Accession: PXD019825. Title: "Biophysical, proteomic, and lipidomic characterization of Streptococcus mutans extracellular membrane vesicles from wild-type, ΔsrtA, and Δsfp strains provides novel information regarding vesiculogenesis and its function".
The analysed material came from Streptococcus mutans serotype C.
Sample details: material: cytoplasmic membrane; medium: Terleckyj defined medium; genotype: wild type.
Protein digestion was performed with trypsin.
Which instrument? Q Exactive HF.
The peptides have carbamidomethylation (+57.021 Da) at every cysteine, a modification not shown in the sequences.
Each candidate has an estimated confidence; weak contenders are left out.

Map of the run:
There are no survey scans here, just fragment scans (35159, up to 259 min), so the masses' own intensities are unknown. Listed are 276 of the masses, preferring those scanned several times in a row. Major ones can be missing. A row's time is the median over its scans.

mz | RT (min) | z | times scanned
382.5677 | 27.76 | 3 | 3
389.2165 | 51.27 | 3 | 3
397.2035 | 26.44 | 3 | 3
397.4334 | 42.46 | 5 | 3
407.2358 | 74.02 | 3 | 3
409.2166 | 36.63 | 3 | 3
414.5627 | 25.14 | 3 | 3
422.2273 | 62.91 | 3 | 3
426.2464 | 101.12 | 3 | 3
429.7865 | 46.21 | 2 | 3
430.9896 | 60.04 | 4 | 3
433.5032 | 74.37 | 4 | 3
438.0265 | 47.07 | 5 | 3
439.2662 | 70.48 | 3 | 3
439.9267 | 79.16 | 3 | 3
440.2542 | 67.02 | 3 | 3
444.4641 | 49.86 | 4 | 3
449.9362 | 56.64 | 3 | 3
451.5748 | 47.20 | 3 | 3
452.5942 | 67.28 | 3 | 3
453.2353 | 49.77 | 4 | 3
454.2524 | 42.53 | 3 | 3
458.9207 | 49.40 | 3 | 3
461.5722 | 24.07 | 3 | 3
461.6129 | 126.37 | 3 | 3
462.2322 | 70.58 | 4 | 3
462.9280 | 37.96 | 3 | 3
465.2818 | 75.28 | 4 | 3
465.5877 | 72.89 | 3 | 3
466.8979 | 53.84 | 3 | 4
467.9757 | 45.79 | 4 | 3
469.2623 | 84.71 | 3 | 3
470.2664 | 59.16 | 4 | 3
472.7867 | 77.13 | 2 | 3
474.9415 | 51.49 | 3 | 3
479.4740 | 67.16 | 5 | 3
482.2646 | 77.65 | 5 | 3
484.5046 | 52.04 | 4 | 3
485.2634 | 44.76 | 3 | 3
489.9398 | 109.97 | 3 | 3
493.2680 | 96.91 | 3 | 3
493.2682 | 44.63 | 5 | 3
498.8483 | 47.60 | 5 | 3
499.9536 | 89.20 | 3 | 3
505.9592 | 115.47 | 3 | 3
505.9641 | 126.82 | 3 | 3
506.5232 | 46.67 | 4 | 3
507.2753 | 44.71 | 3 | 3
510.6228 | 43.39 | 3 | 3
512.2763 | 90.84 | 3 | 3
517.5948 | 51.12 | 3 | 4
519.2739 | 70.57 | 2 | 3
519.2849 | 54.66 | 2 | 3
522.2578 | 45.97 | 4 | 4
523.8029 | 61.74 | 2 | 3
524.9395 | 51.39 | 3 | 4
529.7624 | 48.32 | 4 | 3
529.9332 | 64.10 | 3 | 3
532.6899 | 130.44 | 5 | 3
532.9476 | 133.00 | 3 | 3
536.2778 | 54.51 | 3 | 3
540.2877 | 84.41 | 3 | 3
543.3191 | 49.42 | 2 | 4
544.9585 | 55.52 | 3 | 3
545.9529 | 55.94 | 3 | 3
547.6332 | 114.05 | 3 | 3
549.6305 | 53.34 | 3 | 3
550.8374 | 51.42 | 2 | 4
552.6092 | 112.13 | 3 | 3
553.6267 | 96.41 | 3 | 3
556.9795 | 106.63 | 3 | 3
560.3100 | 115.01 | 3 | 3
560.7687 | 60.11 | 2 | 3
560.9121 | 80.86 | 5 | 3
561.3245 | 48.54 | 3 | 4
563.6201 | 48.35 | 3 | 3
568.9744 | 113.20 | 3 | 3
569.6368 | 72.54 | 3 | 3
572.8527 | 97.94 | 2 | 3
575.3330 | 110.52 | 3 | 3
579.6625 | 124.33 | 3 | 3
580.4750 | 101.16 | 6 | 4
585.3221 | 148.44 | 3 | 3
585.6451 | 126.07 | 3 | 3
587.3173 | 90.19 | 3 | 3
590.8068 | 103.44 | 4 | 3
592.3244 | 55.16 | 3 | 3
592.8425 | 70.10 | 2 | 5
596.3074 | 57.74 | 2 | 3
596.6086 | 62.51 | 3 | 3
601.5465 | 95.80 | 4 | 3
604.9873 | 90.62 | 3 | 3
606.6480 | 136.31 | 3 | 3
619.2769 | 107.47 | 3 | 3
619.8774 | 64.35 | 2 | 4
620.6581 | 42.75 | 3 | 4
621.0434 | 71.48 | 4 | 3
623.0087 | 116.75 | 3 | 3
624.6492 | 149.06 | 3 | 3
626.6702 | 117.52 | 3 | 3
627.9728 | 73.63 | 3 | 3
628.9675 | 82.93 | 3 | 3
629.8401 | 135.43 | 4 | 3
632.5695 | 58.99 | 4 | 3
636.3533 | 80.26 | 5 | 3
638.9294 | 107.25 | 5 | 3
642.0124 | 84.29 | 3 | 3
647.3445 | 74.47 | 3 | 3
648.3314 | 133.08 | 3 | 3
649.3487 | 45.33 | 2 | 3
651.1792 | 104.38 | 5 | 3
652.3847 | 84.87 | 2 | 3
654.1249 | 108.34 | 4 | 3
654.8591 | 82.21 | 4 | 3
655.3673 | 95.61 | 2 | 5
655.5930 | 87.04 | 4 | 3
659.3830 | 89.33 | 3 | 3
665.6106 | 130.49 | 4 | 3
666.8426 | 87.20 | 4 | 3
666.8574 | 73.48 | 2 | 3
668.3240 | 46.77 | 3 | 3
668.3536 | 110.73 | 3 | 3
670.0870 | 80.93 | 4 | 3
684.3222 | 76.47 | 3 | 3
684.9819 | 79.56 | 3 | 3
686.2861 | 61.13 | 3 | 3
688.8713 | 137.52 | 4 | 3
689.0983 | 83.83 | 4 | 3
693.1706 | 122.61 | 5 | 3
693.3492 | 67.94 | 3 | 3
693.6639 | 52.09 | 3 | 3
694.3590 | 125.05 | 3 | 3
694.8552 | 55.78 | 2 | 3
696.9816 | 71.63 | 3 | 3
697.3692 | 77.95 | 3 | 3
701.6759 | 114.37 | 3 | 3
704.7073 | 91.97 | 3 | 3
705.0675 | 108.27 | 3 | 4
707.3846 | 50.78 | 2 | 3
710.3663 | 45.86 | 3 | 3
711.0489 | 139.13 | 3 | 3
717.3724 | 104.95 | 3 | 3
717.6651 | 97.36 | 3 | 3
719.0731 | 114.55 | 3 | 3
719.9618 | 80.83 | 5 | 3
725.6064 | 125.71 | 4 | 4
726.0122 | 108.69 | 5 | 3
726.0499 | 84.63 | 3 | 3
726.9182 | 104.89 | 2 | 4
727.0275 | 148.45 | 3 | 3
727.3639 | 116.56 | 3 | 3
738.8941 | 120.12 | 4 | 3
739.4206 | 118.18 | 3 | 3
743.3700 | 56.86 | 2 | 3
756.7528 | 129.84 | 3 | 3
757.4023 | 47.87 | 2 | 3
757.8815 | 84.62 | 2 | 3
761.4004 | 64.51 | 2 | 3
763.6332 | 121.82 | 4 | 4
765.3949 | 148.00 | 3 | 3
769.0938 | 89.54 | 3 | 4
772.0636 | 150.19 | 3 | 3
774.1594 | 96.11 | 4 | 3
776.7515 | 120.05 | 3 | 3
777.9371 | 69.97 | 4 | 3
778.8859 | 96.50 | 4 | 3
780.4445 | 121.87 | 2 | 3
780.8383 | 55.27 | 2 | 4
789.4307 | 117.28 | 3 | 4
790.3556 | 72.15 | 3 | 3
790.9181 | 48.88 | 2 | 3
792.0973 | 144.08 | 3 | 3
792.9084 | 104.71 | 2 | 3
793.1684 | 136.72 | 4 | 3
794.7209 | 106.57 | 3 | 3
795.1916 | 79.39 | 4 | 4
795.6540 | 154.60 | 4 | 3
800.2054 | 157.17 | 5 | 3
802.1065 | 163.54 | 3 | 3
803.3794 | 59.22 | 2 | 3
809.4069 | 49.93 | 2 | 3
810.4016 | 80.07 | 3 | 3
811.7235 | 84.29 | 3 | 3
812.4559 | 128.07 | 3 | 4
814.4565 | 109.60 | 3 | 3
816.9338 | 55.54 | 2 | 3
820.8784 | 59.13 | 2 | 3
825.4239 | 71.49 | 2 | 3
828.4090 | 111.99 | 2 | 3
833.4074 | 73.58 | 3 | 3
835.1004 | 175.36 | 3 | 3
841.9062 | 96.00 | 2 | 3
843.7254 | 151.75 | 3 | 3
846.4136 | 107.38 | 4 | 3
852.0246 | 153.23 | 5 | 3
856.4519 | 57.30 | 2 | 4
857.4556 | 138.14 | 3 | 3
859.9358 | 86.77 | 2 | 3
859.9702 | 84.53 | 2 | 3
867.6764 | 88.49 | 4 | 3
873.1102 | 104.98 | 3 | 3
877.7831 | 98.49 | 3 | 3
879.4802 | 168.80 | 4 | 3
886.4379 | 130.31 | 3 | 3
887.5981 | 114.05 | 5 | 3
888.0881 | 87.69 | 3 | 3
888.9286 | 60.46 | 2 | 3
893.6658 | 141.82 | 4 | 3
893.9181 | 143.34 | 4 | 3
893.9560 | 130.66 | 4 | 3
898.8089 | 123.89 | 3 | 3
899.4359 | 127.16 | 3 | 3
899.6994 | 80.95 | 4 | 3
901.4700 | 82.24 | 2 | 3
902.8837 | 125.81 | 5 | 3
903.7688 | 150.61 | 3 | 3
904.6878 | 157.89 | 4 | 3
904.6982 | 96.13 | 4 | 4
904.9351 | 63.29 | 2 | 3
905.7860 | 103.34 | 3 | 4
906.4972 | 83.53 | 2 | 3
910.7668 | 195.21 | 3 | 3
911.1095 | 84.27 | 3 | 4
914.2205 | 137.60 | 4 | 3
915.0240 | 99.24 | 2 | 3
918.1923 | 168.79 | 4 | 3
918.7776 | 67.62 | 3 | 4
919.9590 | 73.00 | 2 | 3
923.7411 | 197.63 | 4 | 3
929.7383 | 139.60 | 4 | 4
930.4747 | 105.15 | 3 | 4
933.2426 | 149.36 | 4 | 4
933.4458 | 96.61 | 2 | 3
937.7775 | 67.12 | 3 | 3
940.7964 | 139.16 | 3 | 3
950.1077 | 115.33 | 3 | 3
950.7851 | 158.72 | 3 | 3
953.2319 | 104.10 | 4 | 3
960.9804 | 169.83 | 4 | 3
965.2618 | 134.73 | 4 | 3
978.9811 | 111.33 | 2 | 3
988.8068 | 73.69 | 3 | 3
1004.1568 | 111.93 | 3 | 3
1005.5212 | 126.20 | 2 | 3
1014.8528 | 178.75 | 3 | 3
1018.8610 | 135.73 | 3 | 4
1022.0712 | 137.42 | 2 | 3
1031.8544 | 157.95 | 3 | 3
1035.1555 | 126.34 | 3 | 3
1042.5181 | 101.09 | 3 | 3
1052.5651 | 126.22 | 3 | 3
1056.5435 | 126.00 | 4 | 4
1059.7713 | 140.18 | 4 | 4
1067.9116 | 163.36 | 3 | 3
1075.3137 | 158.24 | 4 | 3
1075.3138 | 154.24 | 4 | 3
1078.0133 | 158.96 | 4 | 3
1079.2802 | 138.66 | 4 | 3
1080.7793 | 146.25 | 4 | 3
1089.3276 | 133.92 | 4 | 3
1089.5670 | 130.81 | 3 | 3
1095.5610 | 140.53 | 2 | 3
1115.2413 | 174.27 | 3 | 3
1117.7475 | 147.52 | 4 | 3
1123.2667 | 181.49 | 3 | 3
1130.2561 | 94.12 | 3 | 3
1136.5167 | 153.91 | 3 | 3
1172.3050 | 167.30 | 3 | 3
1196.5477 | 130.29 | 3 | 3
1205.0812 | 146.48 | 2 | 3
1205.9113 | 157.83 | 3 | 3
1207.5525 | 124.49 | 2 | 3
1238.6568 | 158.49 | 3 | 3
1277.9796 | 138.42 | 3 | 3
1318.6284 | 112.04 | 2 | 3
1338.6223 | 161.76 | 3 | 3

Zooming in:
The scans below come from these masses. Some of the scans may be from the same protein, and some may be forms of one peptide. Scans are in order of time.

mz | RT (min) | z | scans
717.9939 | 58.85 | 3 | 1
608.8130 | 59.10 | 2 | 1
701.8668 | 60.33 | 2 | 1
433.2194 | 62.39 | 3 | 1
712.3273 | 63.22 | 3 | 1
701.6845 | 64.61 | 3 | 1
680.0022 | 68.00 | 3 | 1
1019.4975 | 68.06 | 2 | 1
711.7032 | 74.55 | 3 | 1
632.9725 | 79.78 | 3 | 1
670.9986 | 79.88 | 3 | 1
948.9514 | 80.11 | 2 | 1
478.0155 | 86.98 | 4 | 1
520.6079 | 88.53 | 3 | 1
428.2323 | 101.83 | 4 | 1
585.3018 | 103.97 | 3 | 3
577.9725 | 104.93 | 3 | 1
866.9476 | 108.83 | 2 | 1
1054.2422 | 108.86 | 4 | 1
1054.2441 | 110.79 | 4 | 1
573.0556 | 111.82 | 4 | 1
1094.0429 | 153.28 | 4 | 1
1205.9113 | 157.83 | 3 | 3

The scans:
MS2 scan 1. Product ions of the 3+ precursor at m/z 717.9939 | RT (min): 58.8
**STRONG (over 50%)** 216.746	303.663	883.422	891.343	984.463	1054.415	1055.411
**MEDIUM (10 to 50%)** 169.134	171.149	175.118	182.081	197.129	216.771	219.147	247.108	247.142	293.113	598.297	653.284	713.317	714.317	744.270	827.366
Peak labels:
- VF-CO internal, 219.147
- VF internal, 247.142
- y5, 598.297
- y6, 713.317
- y6 13C, 714.317
- b6, 744.270
- y8, 883.422
- b7, 891.343
- y9, 984.463
- b8, 1054.415
- b8 13C, 1055.411
Peptide call: MM[Oxidation]NHDVFYLTGLDEHGQK via the M+1 peak, 50%; else M[Oxidation]MNHDVFYLTGLDEHGQK via the M+1 peak, 35%
Too few site-determining ions to place the modification firmly.

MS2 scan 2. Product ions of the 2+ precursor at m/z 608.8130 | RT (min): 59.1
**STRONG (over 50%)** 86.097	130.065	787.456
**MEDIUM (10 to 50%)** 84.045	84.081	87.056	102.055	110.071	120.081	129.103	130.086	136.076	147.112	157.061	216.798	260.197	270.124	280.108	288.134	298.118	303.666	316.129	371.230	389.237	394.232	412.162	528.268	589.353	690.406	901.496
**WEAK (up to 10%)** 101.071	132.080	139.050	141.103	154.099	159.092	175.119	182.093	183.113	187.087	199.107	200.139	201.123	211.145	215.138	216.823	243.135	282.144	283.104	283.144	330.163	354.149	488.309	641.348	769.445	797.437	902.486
Peak labels:
- immonium E-H2O, 84.045
- immonium K-NH3, 84.081
- immonium L/I, 86.097
- immonium N, 87.056
- a1, 102.055
- y1-H2O, 129.103
- y1-NH3, 130.086
- y1, 147.112
- immonium W, 159.092
- TV-H2O internal, 183.113
- PT internal, 199.107
- TV internal, 201.123
- EL-CO internal, 215.138
- EL internal, 243.135
- y2, 260.197
- a2, 288.134
- b2-H2O, 298.118
- b2, 316.129
- TVE internal, 330.163
- y3-H2O, 371.230
- y3, 389.237
- y7++, 394.232
- b3-H2O, 412.162
- y4, 488.309
- PTTVE internal, 528.268
- y5, 589.353
- PTTVEL internal, 641.348
- y6, 690.406
- y7-H2O, 769.445
- y7, 787.456
- y8, 901.496
Peptide call: EWNPTTVELK, 99%

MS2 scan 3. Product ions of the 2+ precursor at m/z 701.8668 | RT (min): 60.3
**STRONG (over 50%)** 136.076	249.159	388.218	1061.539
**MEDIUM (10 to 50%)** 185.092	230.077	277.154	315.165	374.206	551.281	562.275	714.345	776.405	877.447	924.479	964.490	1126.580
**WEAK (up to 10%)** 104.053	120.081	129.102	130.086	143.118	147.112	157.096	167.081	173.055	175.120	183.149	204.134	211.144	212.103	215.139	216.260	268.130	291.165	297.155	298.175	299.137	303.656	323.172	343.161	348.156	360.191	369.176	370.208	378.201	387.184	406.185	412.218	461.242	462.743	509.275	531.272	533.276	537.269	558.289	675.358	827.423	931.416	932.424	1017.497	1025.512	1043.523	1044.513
Peak labels:
- y1-H2O, 129.102
- y1-NH3, 130.086
- immonium Y, 136.076
- y1, 147.112
- PS-CO internal, 157.096
- PS-H2O internal, 167.081
- PI-CO internal, 183.149
- PS internal, 185.092
- y2, 204.134
- PI internal, 211.144
- IT internal, 215.139
- a2, 249.159
- b2, 277.154
- y3, 291.165
- YPS internal, 348.156
- b3-H2O, 360.191
- y4-H2O, 370.208
- PIY internal, 374.206
- b3, 378.201
- y4, 388.218
- b4-H2O, 461.242
- y8++, 462.743
- PIYY internal, 537.269
- y5, 551.281
- b5-H2O, 558.289
- y6, 714.345
- y7, 827.423
- y8, 924.479
- y10, 1126.580
Peptide call: YITTPIYYPSGK, 99%

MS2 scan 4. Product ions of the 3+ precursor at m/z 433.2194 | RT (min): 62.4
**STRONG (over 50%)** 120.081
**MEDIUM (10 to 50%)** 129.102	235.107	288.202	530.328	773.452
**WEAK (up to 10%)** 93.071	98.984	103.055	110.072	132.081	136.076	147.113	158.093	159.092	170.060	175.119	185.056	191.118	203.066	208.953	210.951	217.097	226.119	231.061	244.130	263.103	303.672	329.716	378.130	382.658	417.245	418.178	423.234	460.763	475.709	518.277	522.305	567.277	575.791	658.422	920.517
Peak labels:
- immonium F, 120.081
- y1-NH3, 158.093
- y1, 175.119
- DD-CO internal, 203.066
- DD internal, 231.061
- a2, 235.107
- DK internal, 244.130
- b2, 263.103
- y2, 288.202
- y5++, 329.716
- b3, 378.130
- y3, 417.245
- y7++, 460.763
- y8++, 518.277
- y4, 530.328
- y9-NH3++, 567.277
- y9++, 575.791
- y5, 658.422
- y6, 773.452
- y7, 920.517
Peptide call: FDDFDKLEIR, 99%

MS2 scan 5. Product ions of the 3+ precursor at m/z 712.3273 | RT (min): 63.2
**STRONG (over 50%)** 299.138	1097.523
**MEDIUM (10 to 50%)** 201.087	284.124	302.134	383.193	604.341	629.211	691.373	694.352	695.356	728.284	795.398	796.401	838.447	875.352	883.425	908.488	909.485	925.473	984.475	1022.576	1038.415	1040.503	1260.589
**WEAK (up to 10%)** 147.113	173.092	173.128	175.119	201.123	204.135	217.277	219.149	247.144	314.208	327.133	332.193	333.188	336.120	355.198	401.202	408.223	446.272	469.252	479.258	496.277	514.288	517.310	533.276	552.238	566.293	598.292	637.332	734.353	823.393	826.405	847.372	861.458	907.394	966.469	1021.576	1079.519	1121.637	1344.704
Peak labels:
- y1, 147.113
- y3, 332.193
- y4, 469.252
- y5, 598.292
- b5, 629.211
- b6, 728.284
- y7, 826.405
- b7, 875.352
- y8, 883.425
- y9-H2O, 966.469
- y9, 984.475
- b8, 1038.415
Peptide call: MMNHDVFYLTGLDEHGQK, 99%
Probably mixed in: YYGDSFSSALASR [z=2] - y1 175.119, b2 327.133, y3 333.188, y4 446.272, y5 517.310, y6 604.341, y7 691.373, y9 925.473, y10 1040.503, y11 1097.523, y12 1260.589

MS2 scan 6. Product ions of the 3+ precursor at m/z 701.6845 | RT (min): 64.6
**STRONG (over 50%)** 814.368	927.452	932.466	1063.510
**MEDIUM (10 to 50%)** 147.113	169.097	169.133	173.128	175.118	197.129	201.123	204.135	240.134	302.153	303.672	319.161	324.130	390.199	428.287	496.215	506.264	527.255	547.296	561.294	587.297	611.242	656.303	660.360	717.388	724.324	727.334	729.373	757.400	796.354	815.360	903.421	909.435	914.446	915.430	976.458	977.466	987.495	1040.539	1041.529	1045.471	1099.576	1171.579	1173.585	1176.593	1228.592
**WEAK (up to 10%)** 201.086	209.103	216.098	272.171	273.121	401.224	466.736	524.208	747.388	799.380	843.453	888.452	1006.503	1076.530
Peak labels:
- y1, 147.113
- LS-CO internal, 173.128
- AE internal, 201.086
- LS internal, 201.123
- y2, 204.135
- HA internal, 209.103
- SQ internal, 216.098
- SQG internal, 273.121
- MGL internal, 302.153
- y3, 319.161
- HAD internal, 324.130
- y4, 390.199
- MGLV internal, 401.224
- b9++, 466.736
- y5, 527.255
- b5, 561.294
- y6, 656.303
- b6, 660.360
- y7, 727.334
- b7-H2O, 729.373
- b7, 747.388
- y8-H2O, 796.354
- y8, 814.368
- y9-H2O, 909.435
- y9, 927.452
- b9, 932.466
- y10, 1040.539
- b10, 1063.510
- y11, 1171.579
- b11, 1176.593
- y12, 1228.592
Peptide call: KMMGLVSQGMILSAEHADGK, 99%

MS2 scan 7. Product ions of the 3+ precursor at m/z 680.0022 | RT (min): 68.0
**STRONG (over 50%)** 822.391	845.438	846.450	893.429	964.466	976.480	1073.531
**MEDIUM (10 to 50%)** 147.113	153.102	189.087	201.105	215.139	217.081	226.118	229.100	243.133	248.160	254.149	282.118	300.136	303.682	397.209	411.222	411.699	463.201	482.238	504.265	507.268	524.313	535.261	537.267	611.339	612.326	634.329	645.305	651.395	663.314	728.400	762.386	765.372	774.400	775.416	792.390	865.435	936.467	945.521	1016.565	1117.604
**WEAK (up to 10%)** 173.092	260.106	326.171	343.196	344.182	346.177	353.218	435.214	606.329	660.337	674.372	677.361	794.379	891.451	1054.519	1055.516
Peak labels:
- y1, 147.113
- PM-CO internal, 201.105
- PM internal, 229.100
- y2, 248.160
- PGV internal, 254.149
- MGA internal, 260.106
- b3, 282.118
- APM internal, 300.136
- PGVV internal, 353.218
- y3, 411.222
- b9++, 411.699
- PMAY internal, 463.201
- a6, 507.268
- b6, 535.261
- y9++, 537.267
- y5, 611.339
- b7, 634.329
- PMAYSL internal, 663.314
- b8, 765.372
- y6, 774.400
- b9, 822.391
- y7, 845.438
- a10, 865.435
- b10, 893.429
- a11, 936.467
- b11, 964.466
- y8, 976.480
- y9-H2O, 1055.516
- y9, 1073.531
Peptide call: SGHPGVVMGAAPMAYSLYTK via the M+1 peak, 90%

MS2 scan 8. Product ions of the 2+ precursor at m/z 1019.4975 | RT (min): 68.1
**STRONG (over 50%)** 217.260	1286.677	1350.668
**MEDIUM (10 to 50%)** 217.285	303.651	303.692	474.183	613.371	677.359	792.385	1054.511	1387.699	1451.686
Peak labels:
- b5, 474.183
- y7, 677.359
- y8, 792.385
- y10, 1054.511
- y13, 1350.668
- y14, 1451.686
Peptide call: SEEAGITPQAYVDGM[Oxidation]AVGVK, 90%

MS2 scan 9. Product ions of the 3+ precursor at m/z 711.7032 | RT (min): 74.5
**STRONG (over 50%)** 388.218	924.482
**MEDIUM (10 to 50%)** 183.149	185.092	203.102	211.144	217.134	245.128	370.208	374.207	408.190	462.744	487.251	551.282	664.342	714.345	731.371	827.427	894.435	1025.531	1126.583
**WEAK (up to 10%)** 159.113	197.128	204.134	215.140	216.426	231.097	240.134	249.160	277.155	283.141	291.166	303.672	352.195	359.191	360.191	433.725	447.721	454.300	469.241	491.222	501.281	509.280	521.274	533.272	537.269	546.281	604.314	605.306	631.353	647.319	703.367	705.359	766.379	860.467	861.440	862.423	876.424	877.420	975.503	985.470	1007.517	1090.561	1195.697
Relative to scan 3, this peptide measures about 730.37 Da heavier. Recurring here: scan 3's y3, y4, y5, y6, y7, y8, y8++ and y10. Shifted by that mass: that scan's b2 to 1007.517 (b8 here).
Peak labels:
- PI-CO internal, 183.149
- PS internal, 185.092
- IT-H2O internal, 197.128
- a2, 203.102
- y2, 204.134
- PI internal, 211.144
- IT internal, 215.140
- PF-CO internal, 217.134
- b2, 231.097
- PF internal, 245.128
- YI-CO internal, 249.160
- YI internal, 277.155
- y3, 291.166
- b3, 359.191
- y4-H2O, 370.208
- PIY internal, 374.207
- y4, 388.218
- PFY internal, 408.190
- b7++, 447.721
- y8++, 462.744
- b4-H2O, 469.241
- b4, 487.251
- KQPF internal, 501.281
- PFYI internal, 521.274
- y5-H2O, 533.272
- PIYY internal, 537.269
- y5, 551.282
- b10++, 605.306
- y6, 714.345
- b6, 731.371
- y7, 827.427
- b7-H2O, 876.424
- b7-H2O 13C, 877.420
- b7, 894.435
- y8, 924.482
- b8, 1007.517
- y9, 1025.531
- b9-H2O, 1090.561
- y10, 1126.583
Peptide call: TEKQPFYITTPIYYPSGK, 99%

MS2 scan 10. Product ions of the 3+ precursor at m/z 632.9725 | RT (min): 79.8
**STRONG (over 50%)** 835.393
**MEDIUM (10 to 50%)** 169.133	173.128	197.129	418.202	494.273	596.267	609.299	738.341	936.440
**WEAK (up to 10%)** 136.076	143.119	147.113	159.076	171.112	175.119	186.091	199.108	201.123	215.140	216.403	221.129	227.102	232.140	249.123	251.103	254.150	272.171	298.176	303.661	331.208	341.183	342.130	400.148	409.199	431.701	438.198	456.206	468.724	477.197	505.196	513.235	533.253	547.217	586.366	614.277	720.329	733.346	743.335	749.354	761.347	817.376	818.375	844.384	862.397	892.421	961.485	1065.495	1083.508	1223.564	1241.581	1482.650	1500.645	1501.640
Peak labels:
- immonium Y, 136.076
- GT internal, 159.076
- PV-CO internal, 169.133
- TP-CO internal, 171.112
- a2, 173.128
- y1, 175.119
- PV internal, 197.129
- TP internal, 199.108
- b2, 201.123
- TF-CO internal, 221.129
- PE internal, 227.102
- y2, 232.140
- TF internal, 249.123
- PVG internal, 254.150
- b3, 298.176
- y3, 331.208
- PVGS internal, 341.183
- PED internal, 342.130
- y7-H2O++, 409.199
- y7++, 418.202
- PVGSD internal, 456.206
- y8++, 468.724
- y4, 494.273
- PEDY internal, 505.196
- y9-H2O++, 533.253
- y5, 609.299
- y6-H2O, 720.329
- y6, 738.341
- y7-H2O, 817.376
- y7, 835.393
- y8, 936.440
- y9-H2O, 1065.495
- y9, 1083.508
- y11-H2O, 1223.564
- y11, 1241.581
- y14-H2O, 1482.650
- y14, 1500.645
- y14 13C, 1501.640
Peptide call: SLPVGSDGTFTPEDYVGR, 99%

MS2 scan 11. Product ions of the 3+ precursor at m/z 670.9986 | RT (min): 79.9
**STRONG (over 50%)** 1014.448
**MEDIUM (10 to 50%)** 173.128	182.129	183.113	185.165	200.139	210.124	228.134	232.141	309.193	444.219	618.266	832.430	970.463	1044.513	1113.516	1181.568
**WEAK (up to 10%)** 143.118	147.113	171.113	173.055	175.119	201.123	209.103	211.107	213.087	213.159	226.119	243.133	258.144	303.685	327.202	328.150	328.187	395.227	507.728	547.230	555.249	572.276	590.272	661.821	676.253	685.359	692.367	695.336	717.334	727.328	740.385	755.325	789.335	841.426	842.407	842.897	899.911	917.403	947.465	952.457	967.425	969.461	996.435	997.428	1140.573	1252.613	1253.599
Peak labels:
- y1, 175.119
- a2, 185.165
- b2, 213.159
- y2, 232.141
- b3, 328.187
- y4, 444.219
- DFFH internal, 547.230
- y5-NH3, 555.249
- y5, 572.276
- b10++, 590.272
- y6, 685.359
- y12++, 695.336
- y7, 832.430
- y14++, 842.407
- y15++, 899.911
- y8, 947.465
- y9, 1044.513
- y10, 1181.568
- y11, 1252.613
Peptide call: LVDFFHAHPDFIQPDGR, 99%

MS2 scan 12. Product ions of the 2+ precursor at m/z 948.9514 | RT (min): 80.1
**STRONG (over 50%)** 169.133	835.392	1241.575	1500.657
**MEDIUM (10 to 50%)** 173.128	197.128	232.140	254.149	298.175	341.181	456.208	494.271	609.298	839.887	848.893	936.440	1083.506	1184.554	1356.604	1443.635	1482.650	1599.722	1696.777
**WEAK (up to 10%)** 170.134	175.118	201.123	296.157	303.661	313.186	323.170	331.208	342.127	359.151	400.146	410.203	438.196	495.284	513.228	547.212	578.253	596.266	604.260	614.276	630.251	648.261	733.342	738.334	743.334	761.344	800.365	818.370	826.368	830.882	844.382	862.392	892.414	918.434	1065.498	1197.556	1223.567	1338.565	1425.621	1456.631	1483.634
The same neutral mass as scan 10, at another charge and at about the same time. Shared peaks include scan 10's y4, y5, y6, y7, y8, y9, y11 and y14.
Peak labels:
- PV-CO internal, 169.133
- PV-CO internal 13C, 170.134
- a2, 173.128
- y1, 175.118
- PV internal, 197.128
- b2, 201.123
- y2, 232.140
- PVG internal, 254.149
- b3, 298.175
- y3, 331.208
- PVGS internal, 341.181
- PED internal, 342.127
- PVGSD internal, 456.208
- y4, 494.271
- PVGSDG internal, 513.228
- PEDYV internal, 604.260
- y5, 609.298
- y6, 738.334
- y15++, 800.365
- y7-NH3, 818.370
- y7, 835.392
- y16-H2O++, 839.887
- y16++, 848.893
- y8-H2O, 918.434
- y8, 936.440
- y9-H2O, 1065.498
- y9, 1083.506
- y10, 1184.554
- y11-H2O, 1223.567
- y11, 1241.575
- y12, 1356.604
- y13-H2O, 1425.621
- y13, 1443.635
- y14-H2O, 1482.650
- y14-NH3, 1483.634
- y14, 1500.657
- y15, 1599.722
- y16, 1696.777
Peptide call: SLPVGSDGTFTPEDYVGR, 99%

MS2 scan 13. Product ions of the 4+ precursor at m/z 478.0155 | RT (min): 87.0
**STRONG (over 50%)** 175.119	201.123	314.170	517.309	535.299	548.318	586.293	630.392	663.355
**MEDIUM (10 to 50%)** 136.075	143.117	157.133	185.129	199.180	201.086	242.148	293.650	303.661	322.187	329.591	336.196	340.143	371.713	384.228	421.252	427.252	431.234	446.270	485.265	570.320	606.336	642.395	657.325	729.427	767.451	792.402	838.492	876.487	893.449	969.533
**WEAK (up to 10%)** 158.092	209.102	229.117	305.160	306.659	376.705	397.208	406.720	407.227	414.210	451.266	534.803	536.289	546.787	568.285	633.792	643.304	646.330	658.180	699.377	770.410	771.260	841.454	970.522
Peak labels:
- y1-NH3, 158.092
- y1, 175.119
- AAV internal, 242.148
- b5++, 293.650
- MAH internal, 340.143
- b7-H2O++, 376.705
- y7++, 384.228
- y4, 446.270
- y9++, 485.265
- y5, 517.309
- y10++, 534.803
- b10++, 536.289
- b5-H2O, 568.285
- y11++, 570.320
- b5, 586.293
- y6, 630.392
- b6, 699.377
- y7, 767.451
- b7, 770.410
- y8, 838.492
- b8, 841.454
- y9, 969.533
Peptide call: AKRDDLAAVMAHLAASLR, 99%
Probably mixed in: IAELITEGANVFR [z=3] - b2 185.129, b3 314.170, y2 322.187, y3 421.252, b4 427.252, y4 535.299, y5 606.336, y6 663.355, y7 792.402, y8 893.449

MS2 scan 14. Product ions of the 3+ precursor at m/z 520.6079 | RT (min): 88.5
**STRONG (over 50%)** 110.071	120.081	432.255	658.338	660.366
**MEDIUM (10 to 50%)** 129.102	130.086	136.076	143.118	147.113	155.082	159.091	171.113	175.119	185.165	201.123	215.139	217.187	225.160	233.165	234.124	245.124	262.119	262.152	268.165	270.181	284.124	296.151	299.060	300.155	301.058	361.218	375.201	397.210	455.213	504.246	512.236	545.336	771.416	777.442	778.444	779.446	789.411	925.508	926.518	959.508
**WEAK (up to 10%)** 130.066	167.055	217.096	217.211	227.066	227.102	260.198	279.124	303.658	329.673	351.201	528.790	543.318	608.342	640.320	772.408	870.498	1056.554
Peak labels:
- immonium F, 120.081
- y1, 175.119
- a2, 234.124
- y2-NH3, 245.124
- b2, 262.119
- y2, 262.152
- PGL internal, 268.165
- EPG internal, 284.124
- GLE internal, 300.155
- y3, 361.218
- b3, 375.201
- IEPG internal, 397.210
- y4, 432.255
- b4, 504.246
- PGLED internal, 512.236
- y10++, 528.790
- y5, 545.336
- b6-H2O, 640.320
- y6, 660.366
- b7, 771.416
- y7, 789.411
- y9, 959.508
- y10, 1056.554
Peptide call: NFIEPGLEDLAVSR, 99%

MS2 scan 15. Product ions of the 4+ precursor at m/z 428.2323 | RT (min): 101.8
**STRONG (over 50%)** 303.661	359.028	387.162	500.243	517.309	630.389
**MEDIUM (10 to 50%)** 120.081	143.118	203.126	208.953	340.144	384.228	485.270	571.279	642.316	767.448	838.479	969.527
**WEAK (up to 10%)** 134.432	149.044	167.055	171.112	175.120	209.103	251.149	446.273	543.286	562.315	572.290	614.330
Relative to scan 13, the neutral mass is about 199.13 Da lighter. Shared peaks include scan 13's y4, y5, y6, y7, y7++, y8, y9 and y9++. Moved by the same mass: that scan's b5 to 387.162 (b3 here), b6 to 500.243 (b4 here), b7 to 571.279 (b5 here), b8 to 642.316 (b6 here).
Peak labels:
- AV-CO internal, 143.118
- AV internal, 171.112
- y1, 175.120
- AH internal, 209.103
- HL internal, 251.149
- MAH internal, 340.144
- y7++, 384.228
- b3, 387.162
- y4, 446.273
- y9++, 485.270
- b4, 500.243
- y5, 517.309
- a5, 543.286
- b5, 571.279
- y6, 630.389
- b6, 642.316
- y7, 767.448
- y8, 838.479
- y9, 969.527
Peptide call: RDDLAAVMAHLAASLR, 99%

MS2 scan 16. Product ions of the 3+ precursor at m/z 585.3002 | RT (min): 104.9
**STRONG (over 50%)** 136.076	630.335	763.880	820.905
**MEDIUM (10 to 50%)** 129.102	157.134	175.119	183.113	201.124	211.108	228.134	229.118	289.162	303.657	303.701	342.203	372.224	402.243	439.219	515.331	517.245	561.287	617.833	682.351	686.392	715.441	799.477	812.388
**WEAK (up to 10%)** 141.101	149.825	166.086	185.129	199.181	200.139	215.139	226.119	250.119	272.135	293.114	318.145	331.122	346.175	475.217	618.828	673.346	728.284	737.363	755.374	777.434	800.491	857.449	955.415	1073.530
Peak labels:
- immonium Y, 136.076
- LA-CO internal, 157.134
- y1, 175.119
- LA internal, 185.129
- a2, 200.139
- b2-NH3, 211.108
- b2, 228.134
- y2-NH3, 272.135
- y2, 289.162
- YE internal, 293.114
- y3, 402.243
- y4, 515.331
- y10++, 561.287
- y11++, 617.833
- y12-H2O++, 673.346
- y12++, 682.351
- y6, 686.392
- y13-NH3++, 755.374
- y13++, 763.880
- y7, 799.477
- y14-NH3++, 812.388
- y14++, 820.905
- b8, 955.415
Peptide call: INYELANDLGNLLNR with a sodium ion in place of a proton (+21.982 Da); the site is not settled, 90%

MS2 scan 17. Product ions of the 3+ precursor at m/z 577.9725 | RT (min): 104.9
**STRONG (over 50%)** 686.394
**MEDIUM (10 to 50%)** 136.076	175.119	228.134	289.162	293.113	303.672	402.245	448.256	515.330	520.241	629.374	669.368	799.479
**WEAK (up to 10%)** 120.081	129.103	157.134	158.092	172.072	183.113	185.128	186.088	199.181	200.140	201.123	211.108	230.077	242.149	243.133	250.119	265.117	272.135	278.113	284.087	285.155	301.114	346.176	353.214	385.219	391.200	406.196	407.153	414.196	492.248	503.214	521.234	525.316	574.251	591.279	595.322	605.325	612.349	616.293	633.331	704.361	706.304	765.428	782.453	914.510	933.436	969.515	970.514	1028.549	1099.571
Against scan 16, this peptide measures about 21.98 Da lighter. Shared peaks include that scan's b2, y1, y2, y3, y4, y6 and y7. Moved by the same mass: scan 16's b8 to 933.436.
Peak labels:
- immonium Y, 136.076
- LA-CO internal, 157.134
- y1-NH3, 158.092
- GN internal, 172.072
- y1, 175.119
- LA internal, 185.128
- AN internal, 186.088
- a2, 200.140
- b2-NH3, 211.108
- b2, 228.134
- ND internal, 230.077
- EL internal, 243.133
- NY-CO internal, 250.119
- YE-CO internal, 265.117
- y2-NH3, 272.135
- NY internal, 278.113
- LGN internal, 285.155
- y2, 289.162
- YE internal, 293.113
- AND internal, 301.114
- y3-NH3, 385.219
- b3, 391.200
- y3, 402.245
- YEL internal, 406.196
- NYE internal, 407.153
- LAND internal, 414.196
- a4, 492.248
- b4-NH3, 503.214
- y4, 515.330
- b4, 520.241
- a5, 605.325
- y5-NH3, 612.349
- b5-NH3, 616.293
- y5, 629.374
- b5, 633.331
- y6-NH3, 669.368
- y6, 686.394
- b6, 704.361
- y7-NH3, 782.453
- y7, 799.479
- y8, 914.510
- b8, 933.436
- y9, 1028.549
Peptide call: INYELANDLGNLLNR, 99%

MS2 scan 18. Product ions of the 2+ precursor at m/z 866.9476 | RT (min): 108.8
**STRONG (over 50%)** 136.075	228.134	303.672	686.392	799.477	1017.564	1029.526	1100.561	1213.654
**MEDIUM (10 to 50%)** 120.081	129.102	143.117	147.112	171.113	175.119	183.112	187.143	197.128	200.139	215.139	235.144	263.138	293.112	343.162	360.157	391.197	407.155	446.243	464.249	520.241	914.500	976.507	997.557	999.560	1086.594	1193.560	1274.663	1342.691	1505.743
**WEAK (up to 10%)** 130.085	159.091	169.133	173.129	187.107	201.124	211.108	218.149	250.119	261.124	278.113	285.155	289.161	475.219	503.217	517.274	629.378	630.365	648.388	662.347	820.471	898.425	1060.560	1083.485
Compared with scan 17, the neutral mass is about 0.98 Da heavier. Recurring here: that scan's b3, b4, y1, y2, y5, y6, y7 and y8. Moved by the same mass: scan 17's y9 to 1029.526.
Peak labels:
- immonium Y, 136.075
- LG-CO internal, 143.117
- LG internal, 171.113
- y1, 175.119
- a2, 200.139
- b2-NH3, 211.108
- b2, 228.134
- NY-CO internal, 250.119
- NY internal, 278.113
- LGN internal, 285.155
- y2, 289.161
- YE internal, 293.112
- b3, 391.197
- NYE internal, 407.155
- b4-NH3, 503.217
- b4, 520.241
- y5, 629.378
- y6, 686.392
- y7, 799.477
- y8, 914.500
- y9, 1029.526
- y10, 1100.561
- y11, 1213.654
- y12, 1342.691
- y13, 1505.743
Peptide call: INYELAN[Deamidated]DLGNLLNR, 99%

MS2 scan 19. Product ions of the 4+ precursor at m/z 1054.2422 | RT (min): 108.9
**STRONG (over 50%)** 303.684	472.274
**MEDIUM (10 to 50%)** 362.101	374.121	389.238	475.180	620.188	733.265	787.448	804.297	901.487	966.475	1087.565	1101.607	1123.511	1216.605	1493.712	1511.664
Peak labels:
- y3, 389.238
- b4, 475.180
- b6, 733.265
- y7, 787.448
- y8, 901.487
- y9, 1087.565
- y10, 1216.605
Peptide call: LDMDEEIAYIKEQM[Oxidation]GDNSAIAQEEEKEWNPTTVELK via the M+1 peak, 50%; else LDMDEEIAYIKEQM[Oxidation]GDN[Deamidated]SAIAQEEEKEWNPTTVELK, 5%
The extra dalton could be deamidation or an isotope peak.

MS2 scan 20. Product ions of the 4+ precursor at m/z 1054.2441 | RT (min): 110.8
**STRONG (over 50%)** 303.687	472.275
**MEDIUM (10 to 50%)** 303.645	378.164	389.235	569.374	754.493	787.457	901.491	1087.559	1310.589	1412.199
Peak labels:
- y3, 389.235
- y7, 787.457
- y8, 901.491
- y9, 1087.559
Peptide call: LDMDEEIAYIKEQM[Oxidation]GDNSAIAQEEEKEWNPTTVELK via the M+1 peak, 30%; else LDM[Oxidation]DEEIAYIKEQMGDNSAIAQEEEKEWNPTTVELK via the M+1 peak, 25%
Too few site-determining ions to place the modification firmly.

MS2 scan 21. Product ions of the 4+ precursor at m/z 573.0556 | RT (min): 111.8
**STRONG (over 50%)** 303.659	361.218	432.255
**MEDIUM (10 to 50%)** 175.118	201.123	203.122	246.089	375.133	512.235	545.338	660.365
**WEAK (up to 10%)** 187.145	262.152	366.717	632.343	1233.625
Peak labels:
- y1, 175.118
- b2, 246.089
- y2, 262.152
- y3, 361.218
- b3, 375.133
- y4, 432.255
- PGLED internal, 512.235
- y5, 545.338
- y6, 660.365
Peptide call: MNEIIKNFIEPGLEDLAVSR via the M+1 peak, 85%

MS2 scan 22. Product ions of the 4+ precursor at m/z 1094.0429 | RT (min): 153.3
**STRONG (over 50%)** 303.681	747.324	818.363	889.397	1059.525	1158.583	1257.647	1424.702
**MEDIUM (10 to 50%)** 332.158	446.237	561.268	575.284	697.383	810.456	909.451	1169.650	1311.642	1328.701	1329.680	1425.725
Peak labels:
- PAY internal, 332.158
- y4, 575.284
- y9, 1059.525
- y10, 1158.583
- y11, 1257.647
- b12, 1311.642
- y12, 1328.701
- b13, 1424.702
Peptide call: TVAMINKYFGGEIPAYVENVTDFDADLAAVVADNLAQYHK, 60%

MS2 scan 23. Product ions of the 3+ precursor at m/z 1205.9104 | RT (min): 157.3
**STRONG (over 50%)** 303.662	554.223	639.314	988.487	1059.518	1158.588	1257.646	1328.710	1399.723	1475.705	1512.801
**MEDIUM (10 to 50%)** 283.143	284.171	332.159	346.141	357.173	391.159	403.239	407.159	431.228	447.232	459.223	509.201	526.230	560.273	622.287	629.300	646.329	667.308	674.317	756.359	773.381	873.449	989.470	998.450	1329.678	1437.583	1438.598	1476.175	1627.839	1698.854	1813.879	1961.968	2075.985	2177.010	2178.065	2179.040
Peak labels:
- a2, 283.143
- y2, 284.171
- PAY internal, 332.159
- GGEI internal, 357.173
- FGGE internal, 391.159
- PAYV internal, 431.228
- y3, 447.232
- a5, 526.230
- b5, 554.223
- y5-NH3, 629.300
- a6, 639.314
- y5, 646.329
- b6, 667.308
- y7, 873.449
- y8, 988.487
- b9, 998.450
- y9, 1059.518
- y10, 1158.588
- y11, 1257.646
- y12, 1328.710
- y13, 1399.723
- y14, 1512.801
- y15, 1627.839
- y16, 1698.854
- y17, 1813.879
- y19, 2075.985
- y20, 2177.010
Peptide call: YFGGEIPAYVENVTDFDADLAAVVADNLAQYHK, 99%

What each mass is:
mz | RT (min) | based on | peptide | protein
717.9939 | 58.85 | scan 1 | MM[Oxidation]NHDVFYLTGLDEHGQK via the M+1 peak (site uncertain) | metS
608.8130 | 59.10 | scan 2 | EWNPTTVELK | metS
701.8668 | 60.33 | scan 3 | YITTPIYYPSGK | metS
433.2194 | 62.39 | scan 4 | FDDFDKLEIR | metS
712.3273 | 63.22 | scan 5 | MMNHDVFYLTGLDEHGQK | metS
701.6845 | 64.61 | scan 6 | KMMGLVSQGMILSAEHADGK | metS
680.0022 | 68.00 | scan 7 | SGHPGVVMGAAPMAYSLYTK via the M+1 peak | tkt
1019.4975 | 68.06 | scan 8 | SEEAGITPQAYVDGM[Oxidation]AVGVK | metS
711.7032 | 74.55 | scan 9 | TEKQPFYITTPIYYPSGK | metS
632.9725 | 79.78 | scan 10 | SLPVGSDGTFTPEDYVGR | metS
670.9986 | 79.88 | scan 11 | LVDFFHAHPDFIQPDGR | metS
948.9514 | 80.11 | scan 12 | SLPVGSDGTFTPEDYVGR | metS
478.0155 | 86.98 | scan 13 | AKRDDLAAVMAHLAASLR | metS
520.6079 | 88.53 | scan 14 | NFIEPGLEDLAVSR | metS
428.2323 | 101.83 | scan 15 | RDDLAAVMAHLAASLR | metS
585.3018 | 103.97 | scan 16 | INYELANDLGNLLNR, carrying a sodium ion in place of a proton (+21.982 Da) at an undetermined site | metS
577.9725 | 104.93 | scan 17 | INYELANDLGNLLNR | metS
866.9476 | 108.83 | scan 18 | INYELAN[Deamidated]DLGNLLNR | metS
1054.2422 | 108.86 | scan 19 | LDMDEEIAYIKEQM[Oxidation]GDNSAIAQEEEKEWNPTTVELK via the M+1 peak (uncertain) | metS, if the peptide is right
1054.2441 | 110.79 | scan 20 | LDMDEEIAYIKEQM[Oxidation]GDNSAIAQEEEKEWNPTTVELK via the M+1 peak (only a guess) | metS, if the peptide is right
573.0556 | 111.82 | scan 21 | MNEIIKNFIEPGLEDLAVSR via the M+1 peak | metS
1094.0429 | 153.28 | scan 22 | TVAMINKYFGGEIPAYVENVTDFDADLAAVVADNLAQYHK (uncertain) | metS, if the peptide is right
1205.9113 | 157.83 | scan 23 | YFGGEIPAYVENVTDFDADLAAVVADNLAQYHK | metS

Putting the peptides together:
- Scans 1, 2, 3, 4, 5, 6, 8, 9, 10, 11, 12, 13, 14, 15, 16, 17, 18, 21 and 23: 15 peptides of Methionine--tRNA ligase (metS, Q8DSW8). These scans cover residues 2-19, 40-57, 62-81, 182-218, 340-372, 380-412, 450-467, 547-556, 564-573 and 633-652 of its 669 residues. Scans 19, 20 and 22 may belong here too.